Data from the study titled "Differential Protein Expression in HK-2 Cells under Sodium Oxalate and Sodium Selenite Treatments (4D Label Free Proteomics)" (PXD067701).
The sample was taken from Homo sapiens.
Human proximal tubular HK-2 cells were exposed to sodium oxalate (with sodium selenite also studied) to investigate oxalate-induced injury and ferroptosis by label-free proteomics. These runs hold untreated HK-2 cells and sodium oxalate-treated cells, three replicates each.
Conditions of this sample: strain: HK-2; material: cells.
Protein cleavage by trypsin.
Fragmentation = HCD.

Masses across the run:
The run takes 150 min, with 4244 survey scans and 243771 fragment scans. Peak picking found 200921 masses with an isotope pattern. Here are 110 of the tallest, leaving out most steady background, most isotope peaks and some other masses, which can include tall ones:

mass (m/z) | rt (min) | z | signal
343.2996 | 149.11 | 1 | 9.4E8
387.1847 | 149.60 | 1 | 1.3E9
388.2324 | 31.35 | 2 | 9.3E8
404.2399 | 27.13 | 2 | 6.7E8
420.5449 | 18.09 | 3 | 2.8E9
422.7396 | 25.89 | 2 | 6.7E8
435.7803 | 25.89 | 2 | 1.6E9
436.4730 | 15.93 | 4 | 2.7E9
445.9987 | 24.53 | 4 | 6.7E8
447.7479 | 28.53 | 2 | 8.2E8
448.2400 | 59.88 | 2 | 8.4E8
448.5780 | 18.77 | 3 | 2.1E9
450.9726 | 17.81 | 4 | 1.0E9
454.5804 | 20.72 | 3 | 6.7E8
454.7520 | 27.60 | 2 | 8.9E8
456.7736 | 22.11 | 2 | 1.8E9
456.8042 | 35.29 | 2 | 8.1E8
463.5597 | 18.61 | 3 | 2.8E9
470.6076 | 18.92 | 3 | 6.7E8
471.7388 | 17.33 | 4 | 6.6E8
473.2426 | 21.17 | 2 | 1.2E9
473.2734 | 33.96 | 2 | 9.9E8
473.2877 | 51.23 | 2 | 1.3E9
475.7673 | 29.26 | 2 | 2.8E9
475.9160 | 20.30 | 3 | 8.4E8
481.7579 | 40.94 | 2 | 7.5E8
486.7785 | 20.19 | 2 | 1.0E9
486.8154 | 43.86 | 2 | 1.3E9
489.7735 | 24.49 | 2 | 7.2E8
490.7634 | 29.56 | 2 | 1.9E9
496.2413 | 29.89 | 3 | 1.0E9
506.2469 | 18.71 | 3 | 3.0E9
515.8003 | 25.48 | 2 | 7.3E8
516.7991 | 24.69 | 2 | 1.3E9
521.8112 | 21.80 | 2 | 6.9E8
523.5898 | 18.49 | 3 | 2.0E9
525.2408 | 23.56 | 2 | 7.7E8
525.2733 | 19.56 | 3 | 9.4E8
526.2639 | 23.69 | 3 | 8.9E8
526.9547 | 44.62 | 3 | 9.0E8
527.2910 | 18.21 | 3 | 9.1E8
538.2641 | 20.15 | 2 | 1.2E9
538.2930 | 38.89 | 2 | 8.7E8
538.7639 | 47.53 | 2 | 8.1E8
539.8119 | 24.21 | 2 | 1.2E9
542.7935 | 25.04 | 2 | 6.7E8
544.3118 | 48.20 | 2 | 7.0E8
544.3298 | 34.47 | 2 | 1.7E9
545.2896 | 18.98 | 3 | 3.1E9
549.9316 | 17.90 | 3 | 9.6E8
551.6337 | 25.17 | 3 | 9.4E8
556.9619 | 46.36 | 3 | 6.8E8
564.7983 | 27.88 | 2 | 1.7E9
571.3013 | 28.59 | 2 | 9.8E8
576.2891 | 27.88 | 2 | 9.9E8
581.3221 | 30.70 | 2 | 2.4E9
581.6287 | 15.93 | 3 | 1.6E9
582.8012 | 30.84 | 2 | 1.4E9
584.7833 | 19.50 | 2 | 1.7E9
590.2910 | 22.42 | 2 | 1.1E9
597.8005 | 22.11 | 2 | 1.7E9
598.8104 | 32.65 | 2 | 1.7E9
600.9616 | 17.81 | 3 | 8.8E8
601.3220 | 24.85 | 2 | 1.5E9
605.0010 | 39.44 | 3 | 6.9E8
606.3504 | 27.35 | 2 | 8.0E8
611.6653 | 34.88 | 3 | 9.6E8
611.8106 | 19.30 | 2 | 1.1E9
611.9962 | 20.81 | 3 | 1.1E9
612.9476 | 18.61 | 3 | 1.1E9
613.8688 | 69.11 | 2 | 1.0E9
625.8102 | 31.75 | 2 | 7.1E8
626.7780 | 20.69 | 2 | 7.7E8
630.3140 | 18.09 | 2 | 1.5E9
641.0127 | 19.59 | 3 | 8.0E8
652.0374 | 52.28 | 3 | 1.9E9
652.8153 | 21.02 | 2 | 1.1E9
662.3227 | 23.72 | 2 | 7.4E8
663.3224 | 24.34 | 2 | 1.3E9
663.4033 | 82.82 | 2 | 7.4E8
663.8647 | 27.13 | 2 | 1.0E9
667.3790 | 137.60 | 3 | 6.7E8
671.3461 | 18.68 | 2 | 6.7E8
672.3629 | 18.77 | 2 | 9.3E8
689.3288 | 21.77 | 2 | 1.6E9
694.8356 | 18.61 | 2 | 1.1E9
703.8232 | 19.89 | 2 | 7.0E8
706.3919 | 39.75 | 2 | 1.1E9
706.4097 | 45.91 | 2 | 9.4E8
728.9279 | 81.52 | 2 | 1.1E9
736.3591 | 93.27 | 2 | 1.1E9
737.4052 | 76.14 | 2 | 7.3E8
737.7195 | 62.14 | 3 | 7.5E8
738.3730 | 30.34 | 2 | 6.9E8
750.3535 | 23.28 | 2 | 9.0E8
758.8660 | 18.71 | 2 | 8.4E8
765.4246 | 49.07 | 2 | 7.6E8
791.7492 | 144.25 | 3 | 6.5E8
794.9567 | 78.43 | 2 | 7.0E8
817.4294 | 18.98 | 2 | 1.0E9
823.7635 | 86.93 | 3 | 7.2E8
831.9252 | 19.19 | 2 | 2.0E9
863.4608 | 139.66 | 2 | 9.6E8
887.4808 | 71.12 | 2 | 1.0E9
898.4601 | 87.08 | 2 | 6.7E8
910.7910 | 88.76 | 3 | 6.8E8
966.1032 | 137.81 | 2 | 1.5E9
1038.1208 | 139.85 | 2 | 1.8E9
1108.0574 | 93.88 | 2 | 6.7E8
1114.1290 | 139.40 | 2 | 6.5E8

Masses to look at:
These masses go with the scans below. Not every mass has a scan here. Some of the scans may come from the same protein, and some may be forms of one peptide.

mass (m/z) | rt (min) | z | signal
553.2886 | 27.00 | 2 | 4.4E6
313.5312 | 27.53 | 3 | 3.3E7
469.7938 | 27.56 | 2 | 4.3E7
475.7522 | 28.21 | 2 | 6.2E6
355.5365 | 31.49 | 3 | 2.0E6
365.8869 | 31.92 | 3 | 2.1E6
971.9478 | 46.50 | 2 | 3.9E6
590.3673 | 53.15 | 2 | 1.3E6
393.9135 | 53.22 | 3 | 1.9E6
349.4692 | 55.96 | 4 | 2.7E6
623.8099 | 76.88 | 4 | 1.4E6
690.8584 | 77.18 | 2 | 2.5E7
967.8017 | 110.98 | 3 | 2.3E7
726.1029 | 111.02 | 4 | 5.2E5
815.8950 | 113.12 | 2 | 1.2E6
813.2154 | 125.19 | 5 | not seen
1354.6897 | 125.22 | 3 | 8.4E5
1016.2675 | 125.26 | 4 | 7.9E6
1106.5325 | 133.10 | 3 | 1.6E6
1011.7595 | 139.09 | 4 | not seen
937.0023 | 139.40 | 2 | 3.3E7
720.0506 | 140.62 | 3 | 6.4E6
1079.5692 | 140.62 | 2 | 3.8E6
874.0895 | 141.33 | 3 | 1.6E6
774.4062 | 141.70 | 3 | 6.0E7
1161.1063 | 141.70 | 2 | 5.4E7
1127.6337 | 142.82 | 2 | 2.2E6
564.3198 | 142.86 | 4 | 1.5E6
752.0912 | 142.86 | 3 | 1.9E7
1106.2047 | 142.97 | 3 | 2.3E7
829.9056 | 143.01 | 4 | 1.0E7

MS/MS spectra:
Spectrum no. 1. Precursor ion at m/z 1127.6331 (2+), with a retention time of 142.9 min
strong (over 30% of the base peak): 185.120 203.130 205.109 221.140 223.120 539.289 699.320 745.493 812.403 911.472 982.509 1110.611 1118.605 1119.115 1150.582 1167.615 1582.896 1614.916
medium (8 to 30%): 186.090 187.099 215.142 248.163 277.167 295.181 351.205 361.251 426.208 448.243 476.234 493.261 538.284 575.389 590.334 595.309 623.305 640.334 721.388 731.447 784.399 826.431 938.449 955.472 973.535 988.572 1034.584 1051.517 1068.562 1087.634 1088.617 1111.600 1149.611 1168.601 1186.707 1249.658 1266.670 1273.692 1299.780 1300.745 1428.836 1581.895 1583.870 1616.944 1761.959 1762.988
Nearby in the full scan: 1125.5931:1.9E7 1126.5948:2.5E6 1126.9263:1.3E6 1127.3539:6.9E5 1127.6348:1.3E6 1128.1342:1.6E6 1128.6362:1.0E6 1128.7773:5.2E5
Plausible peptides:
1) QLNHFWEIVVQDGITLITK (confident, 99%)
Ion assignments: 248.163 y2 | 361.251 y3 | 476.234 b4-NH3 | 493.261 b4 | 623.305 b5-NH3 | 745.493 y7 | 988.572 y9 | 1051.517 b8-NH3 | 1087.634 y10 | 1118.605 p-H2O++ | 1119.115 p-NH3++ | 1150.582 b9-NH3 | 1167.615 b9 | 1186.707 y11 | 1249.658 b10-NH3 | 1266.670 b10 | 1299.780 y12 | 1428.836 y13 | 1614.916 y14 | 1761.959 y15

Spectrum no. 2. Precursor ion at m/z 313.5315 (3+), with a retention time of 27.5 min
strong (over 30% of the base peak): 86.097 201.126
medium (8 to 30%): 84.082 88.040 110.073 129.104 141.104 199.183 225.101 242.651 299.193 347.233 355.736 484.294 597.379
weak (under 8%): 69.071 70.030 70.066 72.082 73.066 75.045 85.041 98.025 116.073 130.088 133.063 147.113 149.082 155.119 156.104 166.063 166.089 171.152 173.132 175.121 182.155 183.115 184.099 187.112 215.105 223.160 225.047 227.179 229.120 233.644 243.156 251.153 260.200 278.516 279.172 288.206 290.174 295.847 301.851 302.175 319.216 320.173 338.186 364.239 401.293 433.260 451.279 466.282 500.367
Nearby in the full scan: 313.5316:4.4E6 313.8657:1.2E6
Plausible peptides:
1) DIIIHSLK (confident, 99%)
Ion assignments: 84.082 Imm-K-NH3 | 86.097 Imm-L/I | 88.040 a1 | 110.073 Imm-H | 129.104 y1-H2O | 130.088 y1-NH3 | 147.113 y1 | 199.183 internal II-CO | 201.126 a2 | 223.160 internal IH-CO | 225.101 internal HS | 227.179 internal II | 229.120 b2 | 233.644 y4-H2O++ | 242.651 y4++ | 251.153 internal IH | 260.200 y2 | 299.193 y5++ | 320.173 internal IHS-H2O | 338.186 internal IHS | 347.233 y3 | 355.736 y6++ | 364.239 internal IIH | 466.282 y4-H2O | 484.294 y4 | 597.379 y5

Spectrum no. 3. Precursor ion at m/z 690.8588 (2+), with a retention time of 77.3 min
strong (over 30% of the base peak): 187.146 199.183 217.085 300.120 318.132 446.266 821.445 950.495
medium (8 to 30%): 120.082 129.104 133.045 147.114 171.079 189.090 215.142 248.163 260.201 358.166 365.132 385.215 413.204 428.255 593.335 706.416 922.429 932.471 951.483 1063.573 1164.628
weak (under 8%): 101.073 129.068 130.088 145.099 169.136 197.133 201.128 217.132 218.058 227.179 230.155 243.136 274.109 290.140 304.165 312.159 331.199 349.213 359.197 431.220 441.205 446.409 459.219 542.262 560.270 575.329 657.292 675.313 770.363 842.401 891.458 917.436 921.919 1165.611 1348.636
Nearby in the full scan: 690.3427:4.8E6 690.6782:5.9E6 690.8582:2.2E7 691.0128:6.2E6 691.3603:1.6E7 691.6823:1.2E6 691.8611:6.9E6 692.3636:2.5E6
Plausible peptides:
1) TDTLEDLFPTTK (confident, 99%)
Ion assignments: 120.082 Imm-F | 129.104 y1-H2O | 130.088 y1-NH3 | 147.114 y1 | 187.146 internal TL-CO | 189.090 a2 | 215.142 internal TL | 217.085 b2 | 230.155 y2-H2O | 243.136 internal LE | 248.163 y2 | 290.140 a3 | 300.120 b3-H2O | 318.132 b3 | 331.199 y3-H2O | 349.213 y3 | 358.166 internal LED | 413.204 b4-H2O | 428.255 y4-H2O | 431.220 b4 | 446.266 y4 | 560.270 b5 | 575.329 y5-H2O | 593.335 y5 | 706.416 y6 | 770.363 b7-H2O | 821.445 y7 | 917.436 b8-H2O | 932.471 y8-H2O | 950.495 y8 | 1063.573 y9 | 1164.628 y10

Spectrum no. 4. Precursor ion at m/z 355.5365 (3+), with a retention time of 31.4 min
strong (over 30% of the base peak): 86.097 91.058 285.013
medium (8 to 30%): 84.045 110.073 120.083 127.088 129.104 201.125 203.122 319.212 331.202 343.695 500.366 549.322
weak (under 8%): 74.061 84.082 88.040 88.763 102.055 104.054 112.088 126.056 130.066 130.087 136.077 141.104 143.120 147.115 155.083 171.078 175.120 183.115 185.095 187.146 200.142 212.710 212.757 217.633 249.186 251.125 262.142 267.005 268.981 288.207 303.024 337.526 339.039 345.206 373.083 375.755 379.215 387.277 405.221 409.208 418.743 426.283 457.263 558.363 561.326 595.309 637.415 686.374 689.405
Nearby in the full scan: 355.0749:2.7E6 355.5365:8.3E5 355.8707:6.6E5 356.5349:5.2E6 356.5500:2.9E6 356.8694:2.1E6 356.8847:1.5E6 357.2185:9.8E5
Plausible peptides:
1) DLFMVKPSK (tentative, 45%)
Ion assignments: 74.061 y1++ | 84.082 Imm-K-NH3 | 86.097 Imm-L/I | 88.040 a1 | 104.054 Imm-M | 120.083 Imm-F | 129.104 y1-H2O | 130.087 y1-NH3 | 147.115 y1 | 201.125 a2 | 331.202 y3 | 345.206 y6++ | 418.743 y7++ | 558.363 y5 | 689.405 y6

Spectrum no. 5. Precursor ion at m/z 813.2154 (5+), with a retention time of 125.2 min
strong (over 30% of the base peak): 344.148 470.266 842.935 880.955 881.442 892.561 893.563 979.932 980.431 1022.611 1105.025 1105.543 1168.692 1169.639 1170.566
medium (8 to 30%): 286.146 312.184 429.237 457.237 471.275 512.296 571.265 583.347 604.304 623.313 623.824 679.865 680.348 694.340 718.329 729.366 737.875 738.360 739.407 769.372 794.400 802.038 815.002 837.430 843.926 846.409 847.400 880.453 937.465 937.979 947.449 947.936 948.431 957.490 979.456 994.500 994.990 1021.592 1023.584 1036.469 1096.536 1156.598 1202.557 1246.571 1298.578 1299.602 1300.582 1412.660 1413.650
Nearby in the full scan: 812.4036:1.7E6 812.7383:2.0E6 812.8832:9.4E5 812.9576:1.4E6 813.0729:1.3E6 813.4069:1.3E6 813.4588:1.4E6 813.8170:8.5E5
Plausible peptides:
1) QVFAENKDEIALVLFGTDGTDNPLSGGDQYQNITVHR (tentative, 60%)
Ion assignments: 312.184 y2 | 512.296 y4 | 623.313 b11++ | 694.340 y12++ | 739.407 y6 | 794.400 y14++ | 842.935 y15++ | 1246.571 y23++
Probable second peptide in the scan: LDDIFEPVLIPEPK [z=2] - 344.148 b3 | 470.266 y4 | 583.347 y5 | 604.304 b5 | 1021.592 y9

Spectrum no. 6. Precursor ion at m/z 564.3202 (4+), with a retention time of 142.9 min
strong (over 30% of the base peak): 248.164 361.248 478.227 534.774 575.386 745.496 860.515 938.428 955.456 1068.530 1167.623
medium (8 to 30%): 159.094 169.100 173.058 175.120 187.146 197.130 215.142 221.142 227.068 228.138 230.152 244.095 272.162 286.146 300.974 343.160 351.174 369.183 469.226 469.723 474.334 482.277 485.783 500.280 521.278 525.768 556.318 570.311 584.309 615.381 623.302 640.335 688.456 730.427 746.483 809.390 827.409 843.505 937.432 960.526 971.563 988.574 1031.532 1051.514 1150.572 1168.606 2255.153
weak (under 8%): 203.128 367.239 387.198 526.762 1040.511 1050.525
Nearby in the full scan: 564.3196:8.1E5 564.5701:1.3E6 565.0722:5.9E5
Same neutral mass as scan 1, in a different charge state and at about the same time. Shared peaks include scan 1's b9, y2, y3, y7 and y9.
Plausible peptides:
1) QLNHFWEIVVQDGITLITK (confident, 99%)
Ion assignments: 159.094 Imm-W | 173.058 internal DG | 187.146 internal IT-CO | 197.130 internal IT-H2O | 215.142 internal IT | 228.138 internal LN | 230.152 y2-H2O | 244.095 internal QD | 248.164 y2 | 272.162 internal GIT | 361.248 y3 | 469.226 b7-H2O++ | 469.723 b7-NH3++ | 474.334 y4 | 478.227 b7++ | 485.783 y9-H2O++ | 525.768 b8-H2O++ | 534.774 b8++ | 575.386 y5 | 584.309 b9++ | 623.302 b5-NH3 | 640.335 b5 | 688.456 y6 | 745.496 y7 | 809.390 b6-NH3 | 843.505 y8-NH3 | 860.515 y8 | 937.432 b7-H2O | 938.428 b7-NH3 | 955.456 b7 | 971.563 y9-NH3 | 988.574 y9 | 1050.525 b8-H2O | 1051.514 b8-NH3 | 1068.530 b8 | 1150.572 b9-NH3 | 1167.623 b9

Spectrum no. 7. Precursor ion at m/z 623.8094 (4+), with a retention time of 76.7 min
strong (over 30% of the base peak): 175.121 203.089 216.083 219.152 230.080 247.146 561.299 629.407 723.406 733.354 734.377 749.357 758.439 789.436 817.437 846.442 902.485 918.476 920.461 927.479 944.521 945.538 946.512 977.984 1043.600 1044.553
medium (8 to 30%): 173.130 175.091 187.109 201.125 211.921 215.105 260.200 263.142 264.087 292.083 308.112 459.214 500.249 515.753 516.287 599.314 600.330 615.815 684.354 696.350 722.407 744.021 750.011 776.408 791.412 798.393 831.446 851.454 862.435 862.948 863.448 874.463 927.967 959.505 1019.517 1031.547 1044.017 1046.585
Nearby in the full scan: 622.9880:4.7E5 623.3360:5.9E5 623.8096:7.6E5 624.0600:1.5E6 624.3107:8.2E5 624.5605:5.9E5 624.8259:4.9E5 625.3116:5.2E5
Plausible peptides:
1) VFC(cam)MTEEELKEHLLGDSAIDR (fairly confident, 90%)
Ion assignments: 175.121 y1 | 219.152 a2 | 247.146 b2 | 561.299 y5 | 733.354 y7 | 749.357 y19+++ | 789.436 y14-H2O++ | 798.393 y20+++ | 846.442 y8 | 862.948 y15++ | 863.448 y15++ isotope | 918.476 y16-H2O++ | 927.479 y16++ | 959.505 y9 | 977.984 y17++

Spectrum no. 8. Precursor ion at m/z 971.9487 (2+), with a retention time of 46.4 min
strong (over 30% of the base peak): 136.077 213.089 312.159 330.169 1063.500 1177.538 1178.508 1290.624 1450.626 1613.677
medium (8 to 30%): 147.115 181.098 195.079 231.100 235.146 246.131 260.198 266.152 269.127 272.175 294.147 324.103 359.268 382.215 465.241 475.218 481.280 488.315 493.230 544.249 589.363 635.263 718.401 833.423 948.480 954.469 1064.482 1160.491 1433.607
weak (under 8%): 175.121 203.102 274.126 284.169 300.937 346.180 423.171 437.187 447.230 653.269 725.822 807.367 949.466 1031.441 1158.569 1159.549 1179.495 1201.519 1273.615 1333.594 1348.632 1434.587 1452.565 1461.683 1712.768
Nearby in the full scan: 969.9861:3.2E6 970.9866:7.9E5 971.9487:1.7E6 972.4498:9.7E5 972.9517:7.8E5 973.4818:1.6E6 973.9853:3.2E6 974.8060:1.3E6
Plausible peptides:
1) ETVYC(cam)LNDDDETEVLK (confident, 99%)
Ion assignments: 136.077 Imm-Y | 147.115 y1 | 203.102 a2 | 213.089 b2-H2O | 231.100 b2 | 246.131 internal C(cam)L-CO | 260.198 y2 | 274.126 internal C(cam)L | 312.159 b3-H2O | 324.103 internal YC(cam) | 330.169 b3 | 359.268 y3 | 423.171 internal VYC(cam) | 437.187 internal YC(cam)L | 465.241 a4 | 475.218 b4-H2O | 488.315 y4 | 493.230 b4 | 589.363 y5 | 635.263 b5-H2O | 653.269 b5 | 718.401 y6 | 725.822 y12++ | 807.367 y13++ | 833.423 y7 | 1063.500 y9 | 1160.491 y10-NH3 | 1177.538 y10 | 1273.615 y11-NH3 | 1290.624 y11 | 1433.607 y12-NH3 | 1450.626 y12 | 1613.677 y13 | 1712.768 y14

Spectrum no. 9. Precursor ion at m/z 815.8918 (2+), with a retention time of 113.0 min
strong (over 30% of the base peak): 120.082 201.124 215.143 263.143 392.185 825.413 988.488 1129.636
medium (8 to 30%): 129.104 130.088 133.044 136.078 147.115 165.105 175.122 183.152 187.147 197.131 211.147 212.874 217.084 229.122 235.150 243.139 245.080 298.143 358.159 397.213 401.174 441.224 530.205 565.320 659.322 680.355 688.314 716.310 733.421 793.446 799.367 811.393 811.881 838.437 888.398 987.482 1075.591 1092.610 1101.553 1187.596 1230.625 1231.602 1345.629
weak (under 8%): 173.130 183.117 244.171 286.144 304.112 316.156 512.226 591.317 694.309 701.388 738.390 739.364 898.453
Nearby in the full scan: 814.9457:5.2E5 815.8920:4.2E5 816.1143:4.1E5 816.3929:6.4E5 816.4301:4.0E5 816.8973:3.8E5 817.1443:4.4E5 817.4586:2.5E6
Plausible peptides:
1) DGLDEIYSFSESLR (confident, 98%)
Ion assignments: 120.082 Imm-F | 136.078 Imm-Y | 175.122 y1 | 286.144 b3 | 401.174 b4 | 530.205 b5 | 591.317 y5 | 738.390 y6 | 825.413 y7 | 988.488 y8 | 1101.553 y9 | 1230.625 y10 | 1345.629 y11

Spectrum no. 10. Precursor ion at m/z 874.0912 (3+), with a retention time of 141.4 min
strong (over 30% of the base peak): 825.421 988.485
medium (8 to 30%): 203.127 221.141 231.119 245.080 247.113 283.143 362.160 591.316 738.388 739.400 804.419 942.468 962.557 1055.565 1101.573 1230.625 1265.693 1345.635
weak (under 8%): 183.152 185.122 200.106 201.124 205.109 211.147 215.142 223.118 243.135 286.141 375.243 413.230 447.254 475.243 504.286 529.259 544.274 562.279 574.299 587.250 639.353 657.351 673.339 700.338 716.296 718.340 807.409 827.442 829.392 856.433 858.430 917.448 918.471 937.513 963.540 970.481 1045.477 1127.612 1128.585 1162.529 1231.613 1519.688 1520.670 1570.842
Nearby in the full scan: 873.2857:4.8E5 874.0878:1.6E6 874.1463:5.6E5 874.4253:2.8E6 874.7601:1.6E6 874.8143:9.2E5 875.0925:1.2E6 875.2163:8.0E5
Against scan 9, the neutral mass is about 989.48 Da heavier. The peaks in common include scan 9's y5, y6, y7, y8, y9, y10 and y11. Moved by the same mass: that scan's b5 to 1519.688 (b14 here).
Plausible peptides:
1) MVMISLEGEDGLDEIYSFSESLR (confident, 99%)
Ion assignments: 201.124 internal IS | 203.127 a2 | 215.142 internal LE-CO | 231.119 b2 | 243.135 internal LE | 245.080 internal ED | 286.141 internal DGL | 362.160 b3 | 375.243 y3 | 447.254 a4 | 475.243 b4 | 504.286 y4 | 544.274 b5-H2O | 562.279 b5 | 591.316 y5 | 657.351 b6-H2O | 738.388 y6 | 804.419 b7 | 807.409 y7-H2O | 825.421 y7 | 970.481 y8-H2O | 988.485 y8 | 1101.573 y9 | 1162.529 b11 | 1230.625 y10 | 1345.635 y11 | 1519.688 b14

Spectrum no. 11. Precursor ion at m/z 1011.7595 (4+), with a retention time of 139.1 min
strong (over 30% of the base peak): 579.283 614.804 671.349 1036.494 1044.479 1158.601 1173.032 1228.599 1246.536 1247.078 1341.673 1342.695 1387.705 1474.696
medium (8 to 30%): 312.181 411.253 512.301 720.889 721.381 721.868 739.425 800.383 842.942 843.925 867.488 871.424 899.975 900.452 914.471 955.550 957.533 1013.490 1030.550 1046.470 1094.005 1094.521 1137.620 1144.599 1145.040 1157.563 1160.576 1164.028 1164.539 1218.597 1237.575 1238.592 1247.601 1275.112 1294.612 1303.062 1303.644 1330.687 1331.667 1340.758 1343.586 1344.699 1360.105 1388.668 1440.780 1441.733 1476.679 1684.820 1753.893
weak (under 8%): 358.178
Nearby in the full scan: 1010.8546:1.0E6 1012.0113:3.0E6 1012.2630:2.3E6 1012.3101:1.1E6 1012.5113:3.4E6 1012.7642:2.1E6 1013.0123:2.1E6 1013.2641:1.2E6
Plausible peptides:
1) QVFAENKDEIALVLFGT(-h2o)DGTDNPLSGGDQYQNITVHR (doubtful, 30%)
2) QVFAENKDEIALVLFGTD(-h2o)GTDNPLSGGDQYQNITVHR (doubtful, 5%)
The site of the modification is ambiguous.
Ion assignments, assuming the first: 312.181 y2 | 358.178 b3-NH3 | 411.253 y3 | 512.301 y4 | 579.283 b10-NH3++ | 614.804 b11-NH3++ | 671.349 b12-NH3++ | 739.425 y6 | 800.383 b7-NH3 | 867.488 y7 | 1030.550 y8 | 1036.494 y19++ | 1044.479 b9-NH3 | 1094.005 y20++ | 1157.563 b10-NH3 | 1158.601 y9 | 1164.028 y22++ | 1164.539 y22++ isotope | 1228.599 b11-NH3 | 1237.575 y23++ | 1341.673 b12-NH3 | 1474.696 y13 | 1684.820 y15

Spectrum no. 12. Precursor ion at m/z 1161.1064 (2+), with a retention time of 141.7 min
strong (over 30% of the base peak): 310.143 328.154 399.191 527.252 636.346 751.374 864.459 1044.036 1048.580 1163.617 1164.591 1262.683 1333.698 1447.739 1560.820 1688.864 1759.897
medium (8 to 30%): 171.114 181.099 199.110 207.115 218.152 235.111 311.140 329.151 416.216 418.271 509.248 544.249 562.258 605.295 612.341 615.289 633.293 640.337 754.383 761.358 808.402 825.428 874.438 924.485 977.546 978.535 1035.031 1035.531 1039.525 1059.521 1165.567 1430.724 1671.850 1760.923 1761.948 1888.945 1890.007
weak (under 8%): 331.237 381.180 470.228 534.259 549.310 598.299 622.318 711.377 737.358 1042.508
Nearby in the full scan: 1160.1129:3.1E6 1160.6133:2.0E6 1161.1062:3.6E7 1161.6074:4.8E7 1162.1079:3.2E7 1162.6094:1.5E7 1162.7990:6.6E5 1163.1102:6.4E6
Plausible peptides:
1) YAPTEAQLNAVDALIDSMSLAK (confident, 99%)
Ion assignments: 171.114 internal AV | 181.099 internal PT-H2O | 199.110 internal PT | 207.115 a2 | 218.152 y2 | 235.111 b2 | 310.143 internal PTE-H2O | 311.140 internal EAQ-H2O | 328.154 internal PTE | 329.151 internal EAQ | 331.237 y3 | 399.191 internal APTE | 418.271 y4 | 527.252 internal PTEAQ | 534.259 a5 | 544.249 b5-H2O | 549.310 y5 | 562.258 b5 | 605.295 a6 | 615.289 b6-H2O | 633.293 b6 | 636.346 y6 | 640.337 internal PTEAQL | 751.374 y7 | 761.358 b7 | 864.459 y8 | 874.438 b8 | 977.546 y9 | 1035.031 y20-H2O++ | 1035.531 y20-NH3++ | 1042.508 b10-NH3 | 1044.036 y20++ | 1048.580 y10 | 1059.521 b10 | 1163.617 y11 | 1262.683 y12 | 1333.698 y13 | 1430.724 y14-NH3 | 1447.739 y14 | 1560.820 y15 | 1671.850 y16-NH3

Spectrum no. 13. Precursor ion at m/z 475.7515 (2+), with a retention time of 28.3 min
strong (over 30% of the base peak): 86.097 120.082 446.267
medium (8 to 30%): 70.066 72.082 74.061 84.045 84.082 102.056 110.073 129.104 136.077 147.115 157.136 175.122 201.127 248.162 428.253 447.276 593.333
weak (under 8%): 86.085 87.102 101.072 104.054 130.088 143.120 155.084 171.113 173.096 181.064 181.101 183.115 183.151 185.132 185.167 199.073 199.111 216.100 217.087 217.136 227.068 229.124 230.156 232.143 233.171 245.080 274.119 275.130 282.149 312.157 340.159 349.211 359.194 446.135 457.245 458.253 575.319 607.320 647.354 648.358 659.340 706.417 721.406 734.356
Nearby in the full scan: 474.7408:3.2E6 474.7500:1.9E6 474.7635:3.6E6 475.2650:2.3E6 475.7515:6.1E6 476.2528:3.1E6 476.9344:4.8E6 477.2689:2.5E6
Compared with scan 3, the neutral mass is about 430.21 Da lighter. Recurring here: that scan's y1, y2, y3, y4, y5 and y6.
Plausible peptides:
1) EDLFPTTK (confident, 99%)
Ion assignments: 70.066 Imm-P | 74.061 Imm-T | 84.045 Imm-E-H2O | 84.082 Imm-K-NH3 | 86.097 Imm-L/I | 87.102 Imm-L/I isotope | 102.056 a1 | 120.082 Imm-F | 129.104 y1-H2O | 130.088 y1-NH3 | 147.115 y1 | 171.113 internal PT-CO | 181.101 internal PT-H2O | 199.111 internal PT | 217.087 a2 | 227.068 b2-H2O | 230.156 y2-H2O | 245.080 b2 | 248.162 y2 | 340.159 b3-H2O | 349.211 y3 | 428.253 y4-H2O | 446.267 y4 | 575.319 y5-H2O | 593.333 y5 | 706.417 y6

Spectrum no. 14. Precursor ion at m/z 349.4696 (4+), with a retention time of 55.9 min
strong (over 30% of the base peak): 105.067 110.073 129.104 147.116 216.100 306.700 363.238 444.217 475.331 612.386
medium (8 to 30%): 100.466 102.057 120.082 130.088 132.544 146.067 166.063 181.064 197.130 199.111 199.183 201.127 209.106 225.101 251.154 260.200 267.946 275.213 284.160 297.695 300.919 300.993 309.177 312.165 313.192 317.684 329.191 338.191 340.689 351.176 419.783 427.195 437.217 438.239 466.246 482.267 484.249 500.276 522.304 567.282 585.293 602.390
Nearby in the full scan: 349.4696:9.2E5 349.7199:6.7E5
Plausible peptides:
1) SQLDIIIHSLKK (confident, 99%)
Ion assignments: 110.073 Imm-H | 129.104 y1-H2O | 130.088 y1-NH3 | 147.116 y1 | 216.100 b2 | 275.213 y2 | 297.695 y5-H2O++ | 306.700 y5++ | 312.165 b3-NH3 | 329.191 b3 | 363.238 y6++ | 419.783 y7++ | 427.195 b4-NH3 | 444.217 b4 | 475.331 y4 | 612.386 y5

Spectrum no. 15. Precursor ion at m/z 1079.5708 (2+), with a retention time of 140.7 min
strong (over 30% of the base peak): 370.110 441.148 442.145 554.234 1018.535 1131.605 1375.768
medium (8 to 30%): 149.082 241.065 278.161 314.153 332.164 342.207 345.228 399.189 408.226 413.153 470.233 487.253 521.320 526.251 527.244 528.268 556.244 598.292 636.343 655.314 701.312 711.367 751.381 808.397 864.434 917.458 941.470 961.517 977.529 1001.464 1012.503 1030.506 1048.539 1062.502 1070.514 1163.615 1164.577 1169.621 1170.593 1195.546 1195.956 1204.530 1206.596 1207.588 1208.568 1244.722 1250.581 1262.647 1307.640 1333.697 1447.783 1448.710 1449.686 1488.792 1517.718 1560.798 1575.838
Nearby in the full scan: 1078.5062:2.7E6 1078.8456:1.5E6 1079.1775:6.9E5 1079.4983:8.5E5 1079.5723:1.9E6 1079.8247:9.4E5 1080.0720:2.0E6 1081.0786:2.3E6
Relative to scan 12, the neutral mass is about 163.07 Da lighter. Shared peaks include that scan's y6, y9, y11 and y13. Moved by the same mass: scan 12's b5 to 399.189 (b4 here), b6 to 470.233 (b5 here), b7 to 598.292 (b6 here), b8 to 711.367 (b7 here).
Plausible peptides:
1) APTEAQLNAVDALIDSMSLAK (fairly confident, 90%)
Ion assignments: 399.189 b4 | 470.233 b5 | 598.292 b6 | 636.343 y6 | 711.367 b7 | 808.397 b8-NH3 | 864.434 y8 | 977.529 y9 | 1163.615 y11 | 1262.647 y12 | 1333.697 y13

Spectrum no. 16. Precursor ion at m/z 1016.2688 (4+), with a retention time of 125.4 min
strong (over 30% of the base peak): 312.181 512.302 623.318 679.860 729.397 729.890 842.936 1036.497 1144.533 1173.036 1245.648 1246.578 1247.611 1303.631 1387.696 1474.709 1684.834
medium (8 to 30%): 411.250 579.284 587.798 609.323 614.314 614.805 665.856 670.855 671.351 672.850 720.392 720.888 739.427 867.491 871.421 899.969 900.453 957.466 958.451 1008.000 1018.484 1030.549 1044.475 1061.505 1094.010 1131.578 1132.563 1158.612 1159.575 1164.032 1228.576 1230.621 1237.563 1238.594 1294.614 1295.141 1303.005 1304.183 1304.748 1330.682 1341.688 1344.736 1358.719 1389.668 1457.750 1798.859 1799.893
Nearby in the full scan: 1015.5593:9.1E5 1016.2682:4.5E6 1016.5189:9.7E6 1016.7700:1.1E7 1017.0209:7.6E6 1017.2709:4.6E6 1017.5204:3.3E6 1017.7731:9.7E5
Plausible peptides:
1) QVFAENKDEIALVLFGTDGTDNPLSGGDQYQNITVHR (confident, 99%)
Ion assignments: 312.181 y2 | 411.250 y3 | 512.302 y4 | 579.284 b10-NH3++ | 587.798 b10++ | 614.314 b11-H2O++ | 614.805 b11-NH3++ | 623.318 b11++ | 670.855 b12-H2O++ | 671.351 b12-NH3++ | 679.860 b12++ | 720.392 b13-H2O++ | 720.888 b13-NH3++ | 729.397 b13++ | 739.427 y6 | 842.936 y15++ | 867.491 y7 | 899.969 y16++ | 957.466 y17++ | 1008.000 y18++ | 1030.549 y8 | 1036.497 y19++ | 1044.475 b9-NH3 | 1061.505 b9 | 1094.010 y20++ | 1132.563 b21++ | 1144.533 y21++ | 1158.612 y9 | 1164.032 y22-H2O++ | 1173.036 y22++ | 1228.576 b11-NH3 | 1237.563 y23-H2O++ | 1246.578 y23++ | 1294.614 y24-NH3++ | 1330.682 y11 | 1341.688 b12-NH3 | 1358.719 b12 | 1387.696 y12 | 1457.750 b13 | 1474.709 y13 | 1684.834 y15 | 1798.859 y16 | 1799.893 y33-H2O++

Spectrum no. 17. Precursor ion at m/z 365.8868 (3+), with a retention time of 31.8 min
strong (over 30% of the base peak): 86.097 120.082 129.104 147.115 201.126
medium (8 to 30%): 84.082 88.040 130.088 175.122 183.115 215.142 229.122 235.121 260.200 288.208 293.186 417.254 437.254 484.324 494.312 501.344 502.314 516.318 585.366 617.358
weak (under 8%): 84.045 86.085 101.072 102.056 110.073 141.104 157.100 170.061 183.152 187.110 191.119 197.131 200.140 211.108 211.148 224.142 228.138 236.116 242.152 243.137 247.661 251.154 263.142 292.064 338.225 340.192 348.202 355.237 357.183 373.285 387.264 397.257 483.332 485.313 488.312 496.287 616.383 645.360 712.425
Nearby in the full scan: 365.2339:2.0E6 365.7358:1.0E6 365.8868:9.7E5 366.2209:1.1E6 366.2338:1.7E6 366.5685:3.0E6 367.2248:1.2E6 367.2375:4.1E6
Plausible peptides:
1) QVGVAFPHIK (confident, 99%)
Ion assignments: 84.045 Imm-Q-NH3 | 84.082 Imm-K-NH3 | 86.097 Imm-L/I | 101.072 a1 | 110.073 Imm-H | 120.082 Imm-F | 129.104 y1-H2O | 130.088 y1-NH3 | 147.115 y1 | 200.140 a2 | 211.108 b2-NH3 | 228.138 b2 | 247.661 y4++ | 260.200 y2 | 348.202 y6-NH3++ | 397.257 y3 | 437.254 b5-H2O | 494.312 y4 | 712.425 y6

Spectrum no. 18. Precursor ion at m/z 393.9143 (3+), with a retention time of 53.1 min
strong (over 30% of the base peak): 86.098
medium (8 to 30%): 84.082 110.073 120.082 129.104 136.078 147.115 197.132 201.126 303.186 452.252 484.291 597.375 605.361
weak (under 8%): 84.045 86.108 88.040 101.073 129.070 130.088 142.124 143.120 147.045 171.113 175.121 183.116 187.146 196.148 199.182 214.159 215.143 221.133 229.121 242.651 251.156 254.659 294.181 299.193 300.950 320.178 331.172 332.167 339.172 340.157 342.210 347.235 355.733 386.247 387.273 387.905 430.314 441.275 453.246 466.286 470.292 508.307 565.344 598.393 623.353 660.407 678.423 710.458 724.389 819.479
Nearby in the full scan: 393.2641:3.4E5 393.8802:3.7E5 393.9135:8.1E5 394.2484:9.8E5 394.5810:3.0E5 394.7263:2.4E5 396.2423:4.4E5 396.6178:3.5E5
Compared with scan 2, this peptide measures about 241.15 Da heavier. Recurring here: scan 2's y1, y3, y4, y4++, y5, y5++ and y6++.
Plausible peptides:
1) QLDIIIHSLK (confident, 99%)
Ion assignments: 84.045 Imm-Q-NH3 | 84.082 Imm-K-NH3 | 86.098 Imm-L/I | 88.040 Imm-D | 101.073 a1 | 110.073 Imm-H | 129.104 y1-H2O | 130.088 y1-NH3 | 147.115 y1 | 183.116 internal SL-H2O | 201.126 internal SL | 214.159 a2 | 229.121 internal LD | 242.651 y4++ | 299.193 y5++ | 339.172 b3-H2O | 340.157 b3-NH3 | 347.235 y3 | 355.733 y6++ | 387.905 p-H2O+++ | 452.252 b4-H2O | 453.246 b4-NH3 | 466.286 y4-H2O | 484.291 y4 | 508.307 b9-H2O++ | 565.344 b5-H2O | 597.375 y5 | 678.423 b6-H2O | 710.458 y6

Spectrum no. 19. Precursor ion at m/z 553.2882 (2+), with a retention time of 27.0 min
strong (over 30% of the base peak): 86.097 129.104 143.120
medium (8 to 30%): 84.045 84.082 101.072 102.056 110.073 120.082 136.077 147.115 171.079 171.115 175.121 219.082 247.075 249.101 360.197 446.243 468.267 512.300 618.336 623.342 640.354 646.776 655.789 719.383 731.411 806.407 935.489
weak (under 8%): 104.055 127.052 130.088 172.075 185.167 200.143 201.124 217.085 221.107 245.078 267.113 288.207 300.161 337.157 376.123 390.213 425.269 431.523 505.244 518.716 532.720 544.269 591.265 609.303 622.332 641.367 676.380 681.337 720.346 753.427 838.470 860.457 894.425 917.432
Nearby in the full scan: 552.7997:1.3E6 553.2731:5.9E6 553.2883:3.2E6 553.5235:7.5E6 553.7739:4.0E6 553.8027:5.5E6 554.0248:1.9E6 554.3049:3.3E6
Plausible peptides:
1) GIESPFEQAK (confident, 99%)
Ion assignments: 84.045 Imm-E-H2O | 84.082 Imm-K-NH3 | 86.097 Imm-L/I | 101.072 Imm-Q | 102.056 Imm-E | 120.082 Imm-F | 129.104 y1-H2O | 130.088 y1-NH3 | 143.120 a2 | 147.115 y1 | 171.115 b2 | 200.143 y2-H2O | 201.124 y2-NH3 | 300.161 b3 | 360.197 y6++ | 544.269 p-H2O++ | 622.332 y5 | 719.383 y6 | 806.407 y7 | 917.432 y8-H2O

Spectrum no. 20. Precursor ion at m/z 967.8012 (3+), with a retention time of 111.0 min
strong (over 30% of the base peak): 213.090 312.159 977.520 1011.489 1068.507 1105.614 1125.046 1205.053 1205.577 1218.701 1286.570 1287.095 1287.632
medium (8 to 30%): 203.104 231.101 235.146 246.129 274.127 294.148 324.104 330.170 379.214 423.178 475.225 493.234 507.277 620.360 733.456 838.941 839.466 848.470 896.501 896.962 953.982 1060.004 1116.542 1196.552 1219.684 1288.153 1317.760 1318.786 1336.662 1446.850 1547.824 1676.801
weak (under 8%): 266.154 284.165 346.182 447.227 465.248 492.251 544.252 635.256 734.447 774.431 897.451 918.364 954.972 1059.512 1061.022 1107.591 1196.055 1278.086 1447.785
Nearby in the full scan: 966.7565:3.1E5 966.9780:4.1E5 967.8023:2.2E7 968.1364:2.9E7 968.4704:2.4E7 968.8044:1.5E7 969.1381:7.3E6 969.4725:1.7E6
Relative to scan 8, the neutral mass is about 958.50 Da heavier. Recurring here: scan 8's b2, b3 and b4. Shifted by that mass, divided by the ion's charge: that scan's y1 to 1105.614 (y9 here), y2 to 1218.701 (y10 here), y3 to 1317.760 (y11 here), y12++ to 1205.053 (y20++ here).
Plausible peptides:
1) ETVYC(cam)LNDDDETEVLKEDIIQGFR (confident, 99%)
Ion assignments: 203.104 a2 | 213.090 b2-H2O | 231.101 b2 | 246.129 internal C(cam)L-CO | 274.127 internal C(cam)L | 312.159 b3-H2O | 324.104 internal YC(cam) | 330.170 b3 | 379.214 y3 | 475.225 b4-H2O | 493.234 b4 | 507.277 y4 | 620.360 y5 | 635.256 b5-H2O | 733.456 y6 | 774.431 y13++ | 838.941 y14++ | 848.470 y7 | 953.982 y16++ | 977.520 y8 | 1011.489 y17++ | 1059.512 y18-H2O++ | 1060.004 y18-NH3++ | 1068.507 y18++ | 1105.614 y9 | 1116.542 y19-NH3++ | 1125.046 y19++ | 1196.055 y20-H2O++ | 1196.552 y20-NH3++ | 1205.053 y20++ | 1218.701 y10 | 1278.086 y21-NH3++ | 1317.760 y11 | 1547.824 y13

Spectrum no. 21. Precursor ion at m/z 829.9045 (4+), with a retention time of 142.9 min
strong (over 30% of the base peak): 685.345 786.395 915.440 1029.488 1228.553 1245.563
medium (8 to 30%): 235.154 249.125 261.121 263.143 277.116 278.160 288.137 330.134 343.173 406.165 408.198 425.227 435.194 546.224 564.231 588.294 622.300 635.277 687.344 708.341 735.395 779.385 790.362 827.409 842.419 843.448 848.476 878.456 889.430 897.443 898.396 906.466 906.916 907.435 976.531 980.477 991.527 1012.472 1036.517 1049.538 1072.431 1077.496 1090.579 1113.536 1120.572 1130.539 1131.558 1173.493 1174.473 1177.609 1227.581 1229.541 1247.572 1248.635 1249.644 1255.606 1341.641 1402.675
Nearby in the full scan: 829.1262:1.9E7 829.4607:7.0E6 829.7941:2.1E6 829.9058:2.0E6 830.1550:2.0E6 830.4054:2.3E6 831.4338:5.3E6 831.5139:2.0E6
Plausible peptides:
1) ASFEEASNQLINHIEQFLDTNETPYFMK (fairly confident, 90%)
Ion assignments: 278.160 y2 | 288.137 b3-H2O | 330.134 internal EEA | 343.173 y5++ | 406.165 internal FEE | 408.198 y3-NH3 | 425.227 y3 | 435.194 b4 | 546.224 b5-H2O | 564.231 b5 | 588.294 y4 | 635.277 b6 | 685.345 y5 | 786.395 y6 | 842.419 b15++ | 897.443 b16-H2O++ | 915.440 y7 | 1012.472 y8-NH3 | 1029.488 y8 | 1036.517 b18++ | 1077.496 b10 | 1130.539 y9 | 1228.553 y10-NH3 | 1245.563 y10

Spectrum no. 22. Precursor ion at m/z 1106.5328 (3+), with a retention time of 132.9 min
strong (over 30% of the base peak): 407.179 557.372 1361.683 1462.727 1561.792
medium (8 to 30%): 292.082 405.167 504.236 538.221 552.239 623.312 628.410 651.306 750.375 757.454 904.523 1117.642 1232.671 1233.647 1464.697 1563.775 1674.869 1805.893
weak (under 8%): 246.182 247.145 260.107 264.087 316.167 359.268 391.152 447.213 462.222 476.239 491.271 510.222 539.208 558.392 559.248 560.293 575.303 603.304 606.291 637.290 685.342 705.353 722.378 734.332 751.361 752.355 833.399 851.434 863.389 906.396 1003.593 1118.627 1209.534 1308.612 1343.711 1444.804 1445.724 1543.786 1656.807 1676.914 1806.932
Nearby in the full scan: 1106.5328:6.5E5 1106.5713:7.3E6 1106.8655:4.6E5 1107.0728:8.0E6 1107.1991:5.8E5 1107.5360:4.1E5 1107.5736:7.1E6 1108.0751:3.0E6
Plausible peptides: no reliable match

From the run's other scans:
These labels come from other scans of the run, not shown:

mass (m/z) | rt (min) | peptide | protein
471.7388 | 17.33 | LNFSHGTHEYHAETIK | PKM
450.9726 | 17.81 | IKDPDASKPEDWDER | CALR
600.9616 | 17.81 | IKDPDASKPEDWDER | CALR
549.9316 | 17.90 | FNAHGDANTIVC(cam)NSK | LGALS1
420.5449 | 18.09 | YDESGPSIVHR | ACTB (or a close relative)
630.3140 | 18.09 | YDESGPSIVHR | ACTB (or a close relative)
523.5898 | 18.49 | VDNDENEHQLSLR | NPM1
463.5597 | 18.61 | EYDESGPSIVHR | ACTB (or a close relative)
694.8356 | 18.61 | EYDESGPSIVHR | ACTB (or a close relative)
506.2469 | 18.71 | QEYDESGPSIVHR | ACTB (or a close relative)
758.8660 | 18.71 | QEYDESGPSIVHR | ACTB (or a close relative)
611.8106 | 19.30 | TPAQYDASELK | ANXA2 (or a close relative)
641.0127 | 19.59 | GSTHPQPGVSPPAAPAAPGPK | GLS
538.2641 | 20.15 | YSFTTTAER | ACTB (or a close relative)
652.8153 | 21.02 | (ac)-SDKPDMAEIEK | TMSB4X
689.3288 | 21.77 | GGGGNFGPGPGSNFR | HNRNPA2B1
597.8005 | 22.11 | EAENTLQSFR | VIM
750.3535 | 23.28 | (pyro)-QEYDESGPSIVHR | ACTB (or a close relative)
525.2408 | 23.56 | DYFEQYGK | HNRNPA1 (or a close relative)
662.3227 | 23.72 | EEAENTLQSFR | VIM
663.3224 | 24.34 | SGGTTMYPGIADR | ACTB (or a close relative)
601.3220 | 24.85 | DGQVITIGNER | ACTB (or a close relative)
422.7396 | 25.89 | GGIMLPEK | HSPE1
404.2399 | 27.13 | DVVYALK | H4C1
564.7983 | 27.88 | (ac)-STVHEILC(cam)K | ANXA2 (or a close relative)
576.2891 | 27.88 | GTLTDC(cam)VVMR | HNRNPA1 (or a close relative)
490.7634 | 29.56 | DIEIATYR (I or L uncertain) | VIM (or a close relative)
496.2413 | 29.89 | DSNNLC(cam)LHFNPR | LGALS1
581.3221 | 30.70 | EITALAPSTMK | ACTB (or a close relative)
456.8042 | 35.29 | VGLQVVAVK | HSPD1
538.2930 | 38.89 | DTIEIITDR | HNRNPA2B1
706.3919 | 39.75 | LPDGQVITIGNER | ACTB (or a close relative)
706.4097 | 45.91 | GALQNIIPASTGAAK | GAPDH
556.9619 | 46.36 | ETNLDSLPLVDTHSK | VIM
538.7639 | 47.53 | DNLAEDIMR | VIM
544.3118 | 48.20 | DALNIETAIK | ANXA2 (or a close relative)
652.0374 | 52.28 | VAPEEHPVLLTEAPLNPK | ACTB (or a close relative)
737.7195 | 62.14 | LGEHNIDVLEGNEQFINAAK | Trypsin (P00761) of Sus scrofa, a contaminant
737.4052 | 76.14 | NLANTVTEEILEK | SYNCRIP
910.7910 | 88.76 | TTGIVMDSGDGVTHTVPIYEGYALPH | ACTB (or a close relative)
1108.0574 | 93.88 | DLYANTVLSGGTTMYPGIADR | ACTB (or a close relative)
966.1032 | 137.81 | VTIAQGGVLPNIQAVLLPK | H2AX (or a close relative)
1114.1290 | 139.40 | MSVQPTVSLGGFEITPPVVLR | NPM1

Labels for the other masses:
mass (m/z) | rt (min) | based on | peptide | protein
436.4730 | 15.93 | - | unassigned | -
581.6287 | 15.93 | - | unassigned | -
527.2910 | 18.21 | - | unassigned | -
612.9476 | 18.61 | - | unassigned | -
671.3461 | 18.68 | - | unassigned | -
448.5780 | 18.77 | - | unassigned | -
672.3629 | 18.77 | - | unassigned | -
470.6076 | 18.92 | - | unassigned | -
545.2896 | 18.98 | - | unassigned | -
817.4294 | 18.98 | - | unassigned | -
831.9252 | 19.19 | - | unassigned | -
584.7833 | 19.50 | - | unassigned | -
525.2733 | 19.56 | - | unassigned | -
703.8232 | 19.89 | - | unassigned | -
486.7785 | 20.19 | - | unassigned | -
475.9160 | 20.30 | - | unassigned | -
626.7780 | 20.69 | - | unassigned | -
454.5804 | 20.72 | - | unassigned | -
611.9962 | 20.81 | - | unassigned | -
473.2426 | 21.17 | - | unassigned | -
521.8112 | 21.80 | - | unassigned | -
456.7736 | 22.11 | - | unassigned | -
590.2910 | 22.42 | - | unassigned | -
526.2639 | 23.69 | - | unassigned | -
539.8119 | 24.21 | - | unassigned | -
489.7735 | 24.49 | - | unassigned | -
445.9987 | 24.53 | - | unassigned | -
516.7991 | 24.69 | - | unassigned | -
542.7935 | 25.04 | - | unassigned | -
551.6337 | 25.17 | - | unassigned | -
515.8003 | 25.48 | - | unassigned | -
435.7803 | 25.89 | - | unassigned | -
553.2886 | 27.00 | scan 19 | GIESPFEQAK | XRCC5
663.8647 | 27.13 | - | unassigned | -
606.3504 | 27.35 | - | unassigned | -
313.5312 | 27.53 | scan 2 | DIIIHSLK | XRCC5
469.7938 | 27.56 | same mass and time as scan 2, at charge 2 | DIIIHSLK | XRCC5
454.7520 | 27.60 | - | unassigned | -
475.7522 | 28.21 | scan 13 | EDLFPTTK | XRCC5
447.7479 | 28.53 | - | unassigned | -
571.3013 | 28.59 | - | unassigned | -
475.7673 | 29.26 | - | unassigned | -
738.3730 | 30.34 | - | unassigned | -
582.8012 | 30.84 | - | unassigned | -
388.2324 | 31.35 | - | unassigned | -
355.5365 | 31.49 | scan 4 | DLFMVKPSK (only a guess) | PBRM1, if the peptide is right
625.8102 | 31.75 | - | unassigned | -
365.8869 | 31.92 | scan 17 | QVGVAFPHIK | XRCC5
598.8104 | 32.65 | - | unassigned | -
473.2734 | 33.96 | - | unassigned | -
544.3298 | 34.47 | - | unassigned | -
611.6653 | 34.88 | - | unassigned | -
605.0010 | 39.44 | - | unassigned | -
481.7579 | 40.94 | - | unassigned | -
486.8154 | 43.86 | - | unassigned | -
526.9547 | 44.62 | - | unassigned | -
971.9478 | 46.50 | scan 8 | ETVYC(cam)LNDDDETEVLK | XRCC5
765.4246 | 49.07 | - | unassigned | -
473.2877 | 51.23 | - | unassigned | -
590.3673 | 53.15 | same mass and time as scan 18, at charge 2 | QLDIIIHSLK | XRCC5
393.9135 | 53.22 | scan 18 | QLDIIIHSLK | XRCC5
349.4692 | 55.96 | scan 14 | SQLDIIIHSLKK | XRCC5
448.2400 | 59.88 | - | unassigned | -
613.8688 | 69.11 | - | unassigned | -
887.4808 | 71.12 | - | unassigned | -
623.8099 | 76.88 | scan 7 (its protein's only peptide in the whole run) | VFC(cam)MTEEELKEHLLGDSAIDR | SETD3 (rests on one peptide)
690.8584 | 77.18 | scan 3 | TDTLEDLFPTTK | XRCC5
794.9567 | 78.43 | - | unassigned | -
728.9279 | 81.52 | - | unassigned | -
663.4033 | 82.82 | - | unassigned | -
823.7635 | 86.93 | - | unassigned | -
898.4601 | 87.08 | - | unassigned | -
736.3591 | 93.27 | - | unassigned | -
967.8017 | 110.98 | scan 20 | ETVYC(cam)LNDDDETEVLKEDIIQGFR | XRCC5
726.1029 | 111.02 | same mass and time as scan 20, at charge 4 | ETVYC(cam)LNDDDETEVLKEDIIQGFR | XRCC5
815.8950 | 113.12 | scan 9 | DGLDEIYSFSESLR | XRCC5
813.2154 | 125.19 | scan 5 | QVFAENKDEIALVLFGTDGTDNPLSGGDQYQNITVHR (uncertain) | XRCC5, if the peptide is right
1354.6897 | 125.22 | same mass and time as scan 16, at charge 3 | QVFAENKDEIALVLFGTDGTDNPLSGGDQYQNITVHR | XRCC5
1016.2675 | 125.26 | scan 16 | QVFAENKDEIALVLFGTDGTDNPLSGGDQYQNITVHR | XRCC5
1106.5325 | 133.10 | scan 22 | unassigned | -
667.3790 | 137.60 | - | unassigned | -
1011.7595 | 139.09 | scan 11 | QVFAENKDEIALVLFGT(-h2o)DGTDNPLSGGDQYQNITVHR (only a guess) | XRCC5, if the peptide is right
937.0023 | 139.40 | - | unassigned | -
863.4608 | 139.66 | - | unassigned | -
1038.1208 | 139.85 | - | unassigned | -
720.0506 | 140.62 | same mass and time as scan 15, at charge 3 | APTEAQLNAVDALIDSMSLAK | XRCC5
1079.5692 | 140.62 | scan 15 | APTEAQLNAVDALIDSMSLAK | XRCC5
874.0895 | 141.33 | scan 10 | MVMISLEGEDGLDEIYSFSESLR | XRCC5
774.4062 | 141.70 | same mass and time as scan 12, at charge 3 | YAPTEAQLNAVDALIDSMSLAK | XRCC5
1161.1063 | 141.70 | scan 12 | YAPTEAQLNAVDALIDSMSLAK | XRCC5
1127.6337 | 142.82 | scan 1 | QLNHFWEIVVQDGITLITK | XRCC5
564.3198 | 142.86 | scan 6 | QLNHFWEIVVQDGITLITK | XRCC5
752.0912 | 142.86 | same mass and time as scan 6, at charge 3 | QLNHFWEIVVQDGITLITK | XRCC5
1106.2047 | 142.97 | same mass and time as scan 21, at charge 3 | ASFEEASNQLINHIEQFLDTNETPYFMK | XRCC5
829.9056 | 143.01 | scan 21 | ASFEEASNQLINHIEQFLDTNETPYFMK | XRCC5
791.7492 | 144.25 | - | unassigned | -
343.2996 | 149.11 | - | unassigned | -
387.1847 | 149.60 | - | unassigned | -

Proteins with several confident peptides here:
- Scans 1, 2, 3, 6, 8, 9, 10, 12, 13, 14, 15, 16, 17, 18, 19, 20 and 21: 16 peptides of X-ray repair cross-complementing protein 5 (XRCC5, P13010). These scans cover residues 26-35, 45-81, 145-156, 210-232, 292-315, 404-413, 444-465, 470-481, 607-634 and 670-688 of its 732 residues. Scans 5 and 11 may belong here too.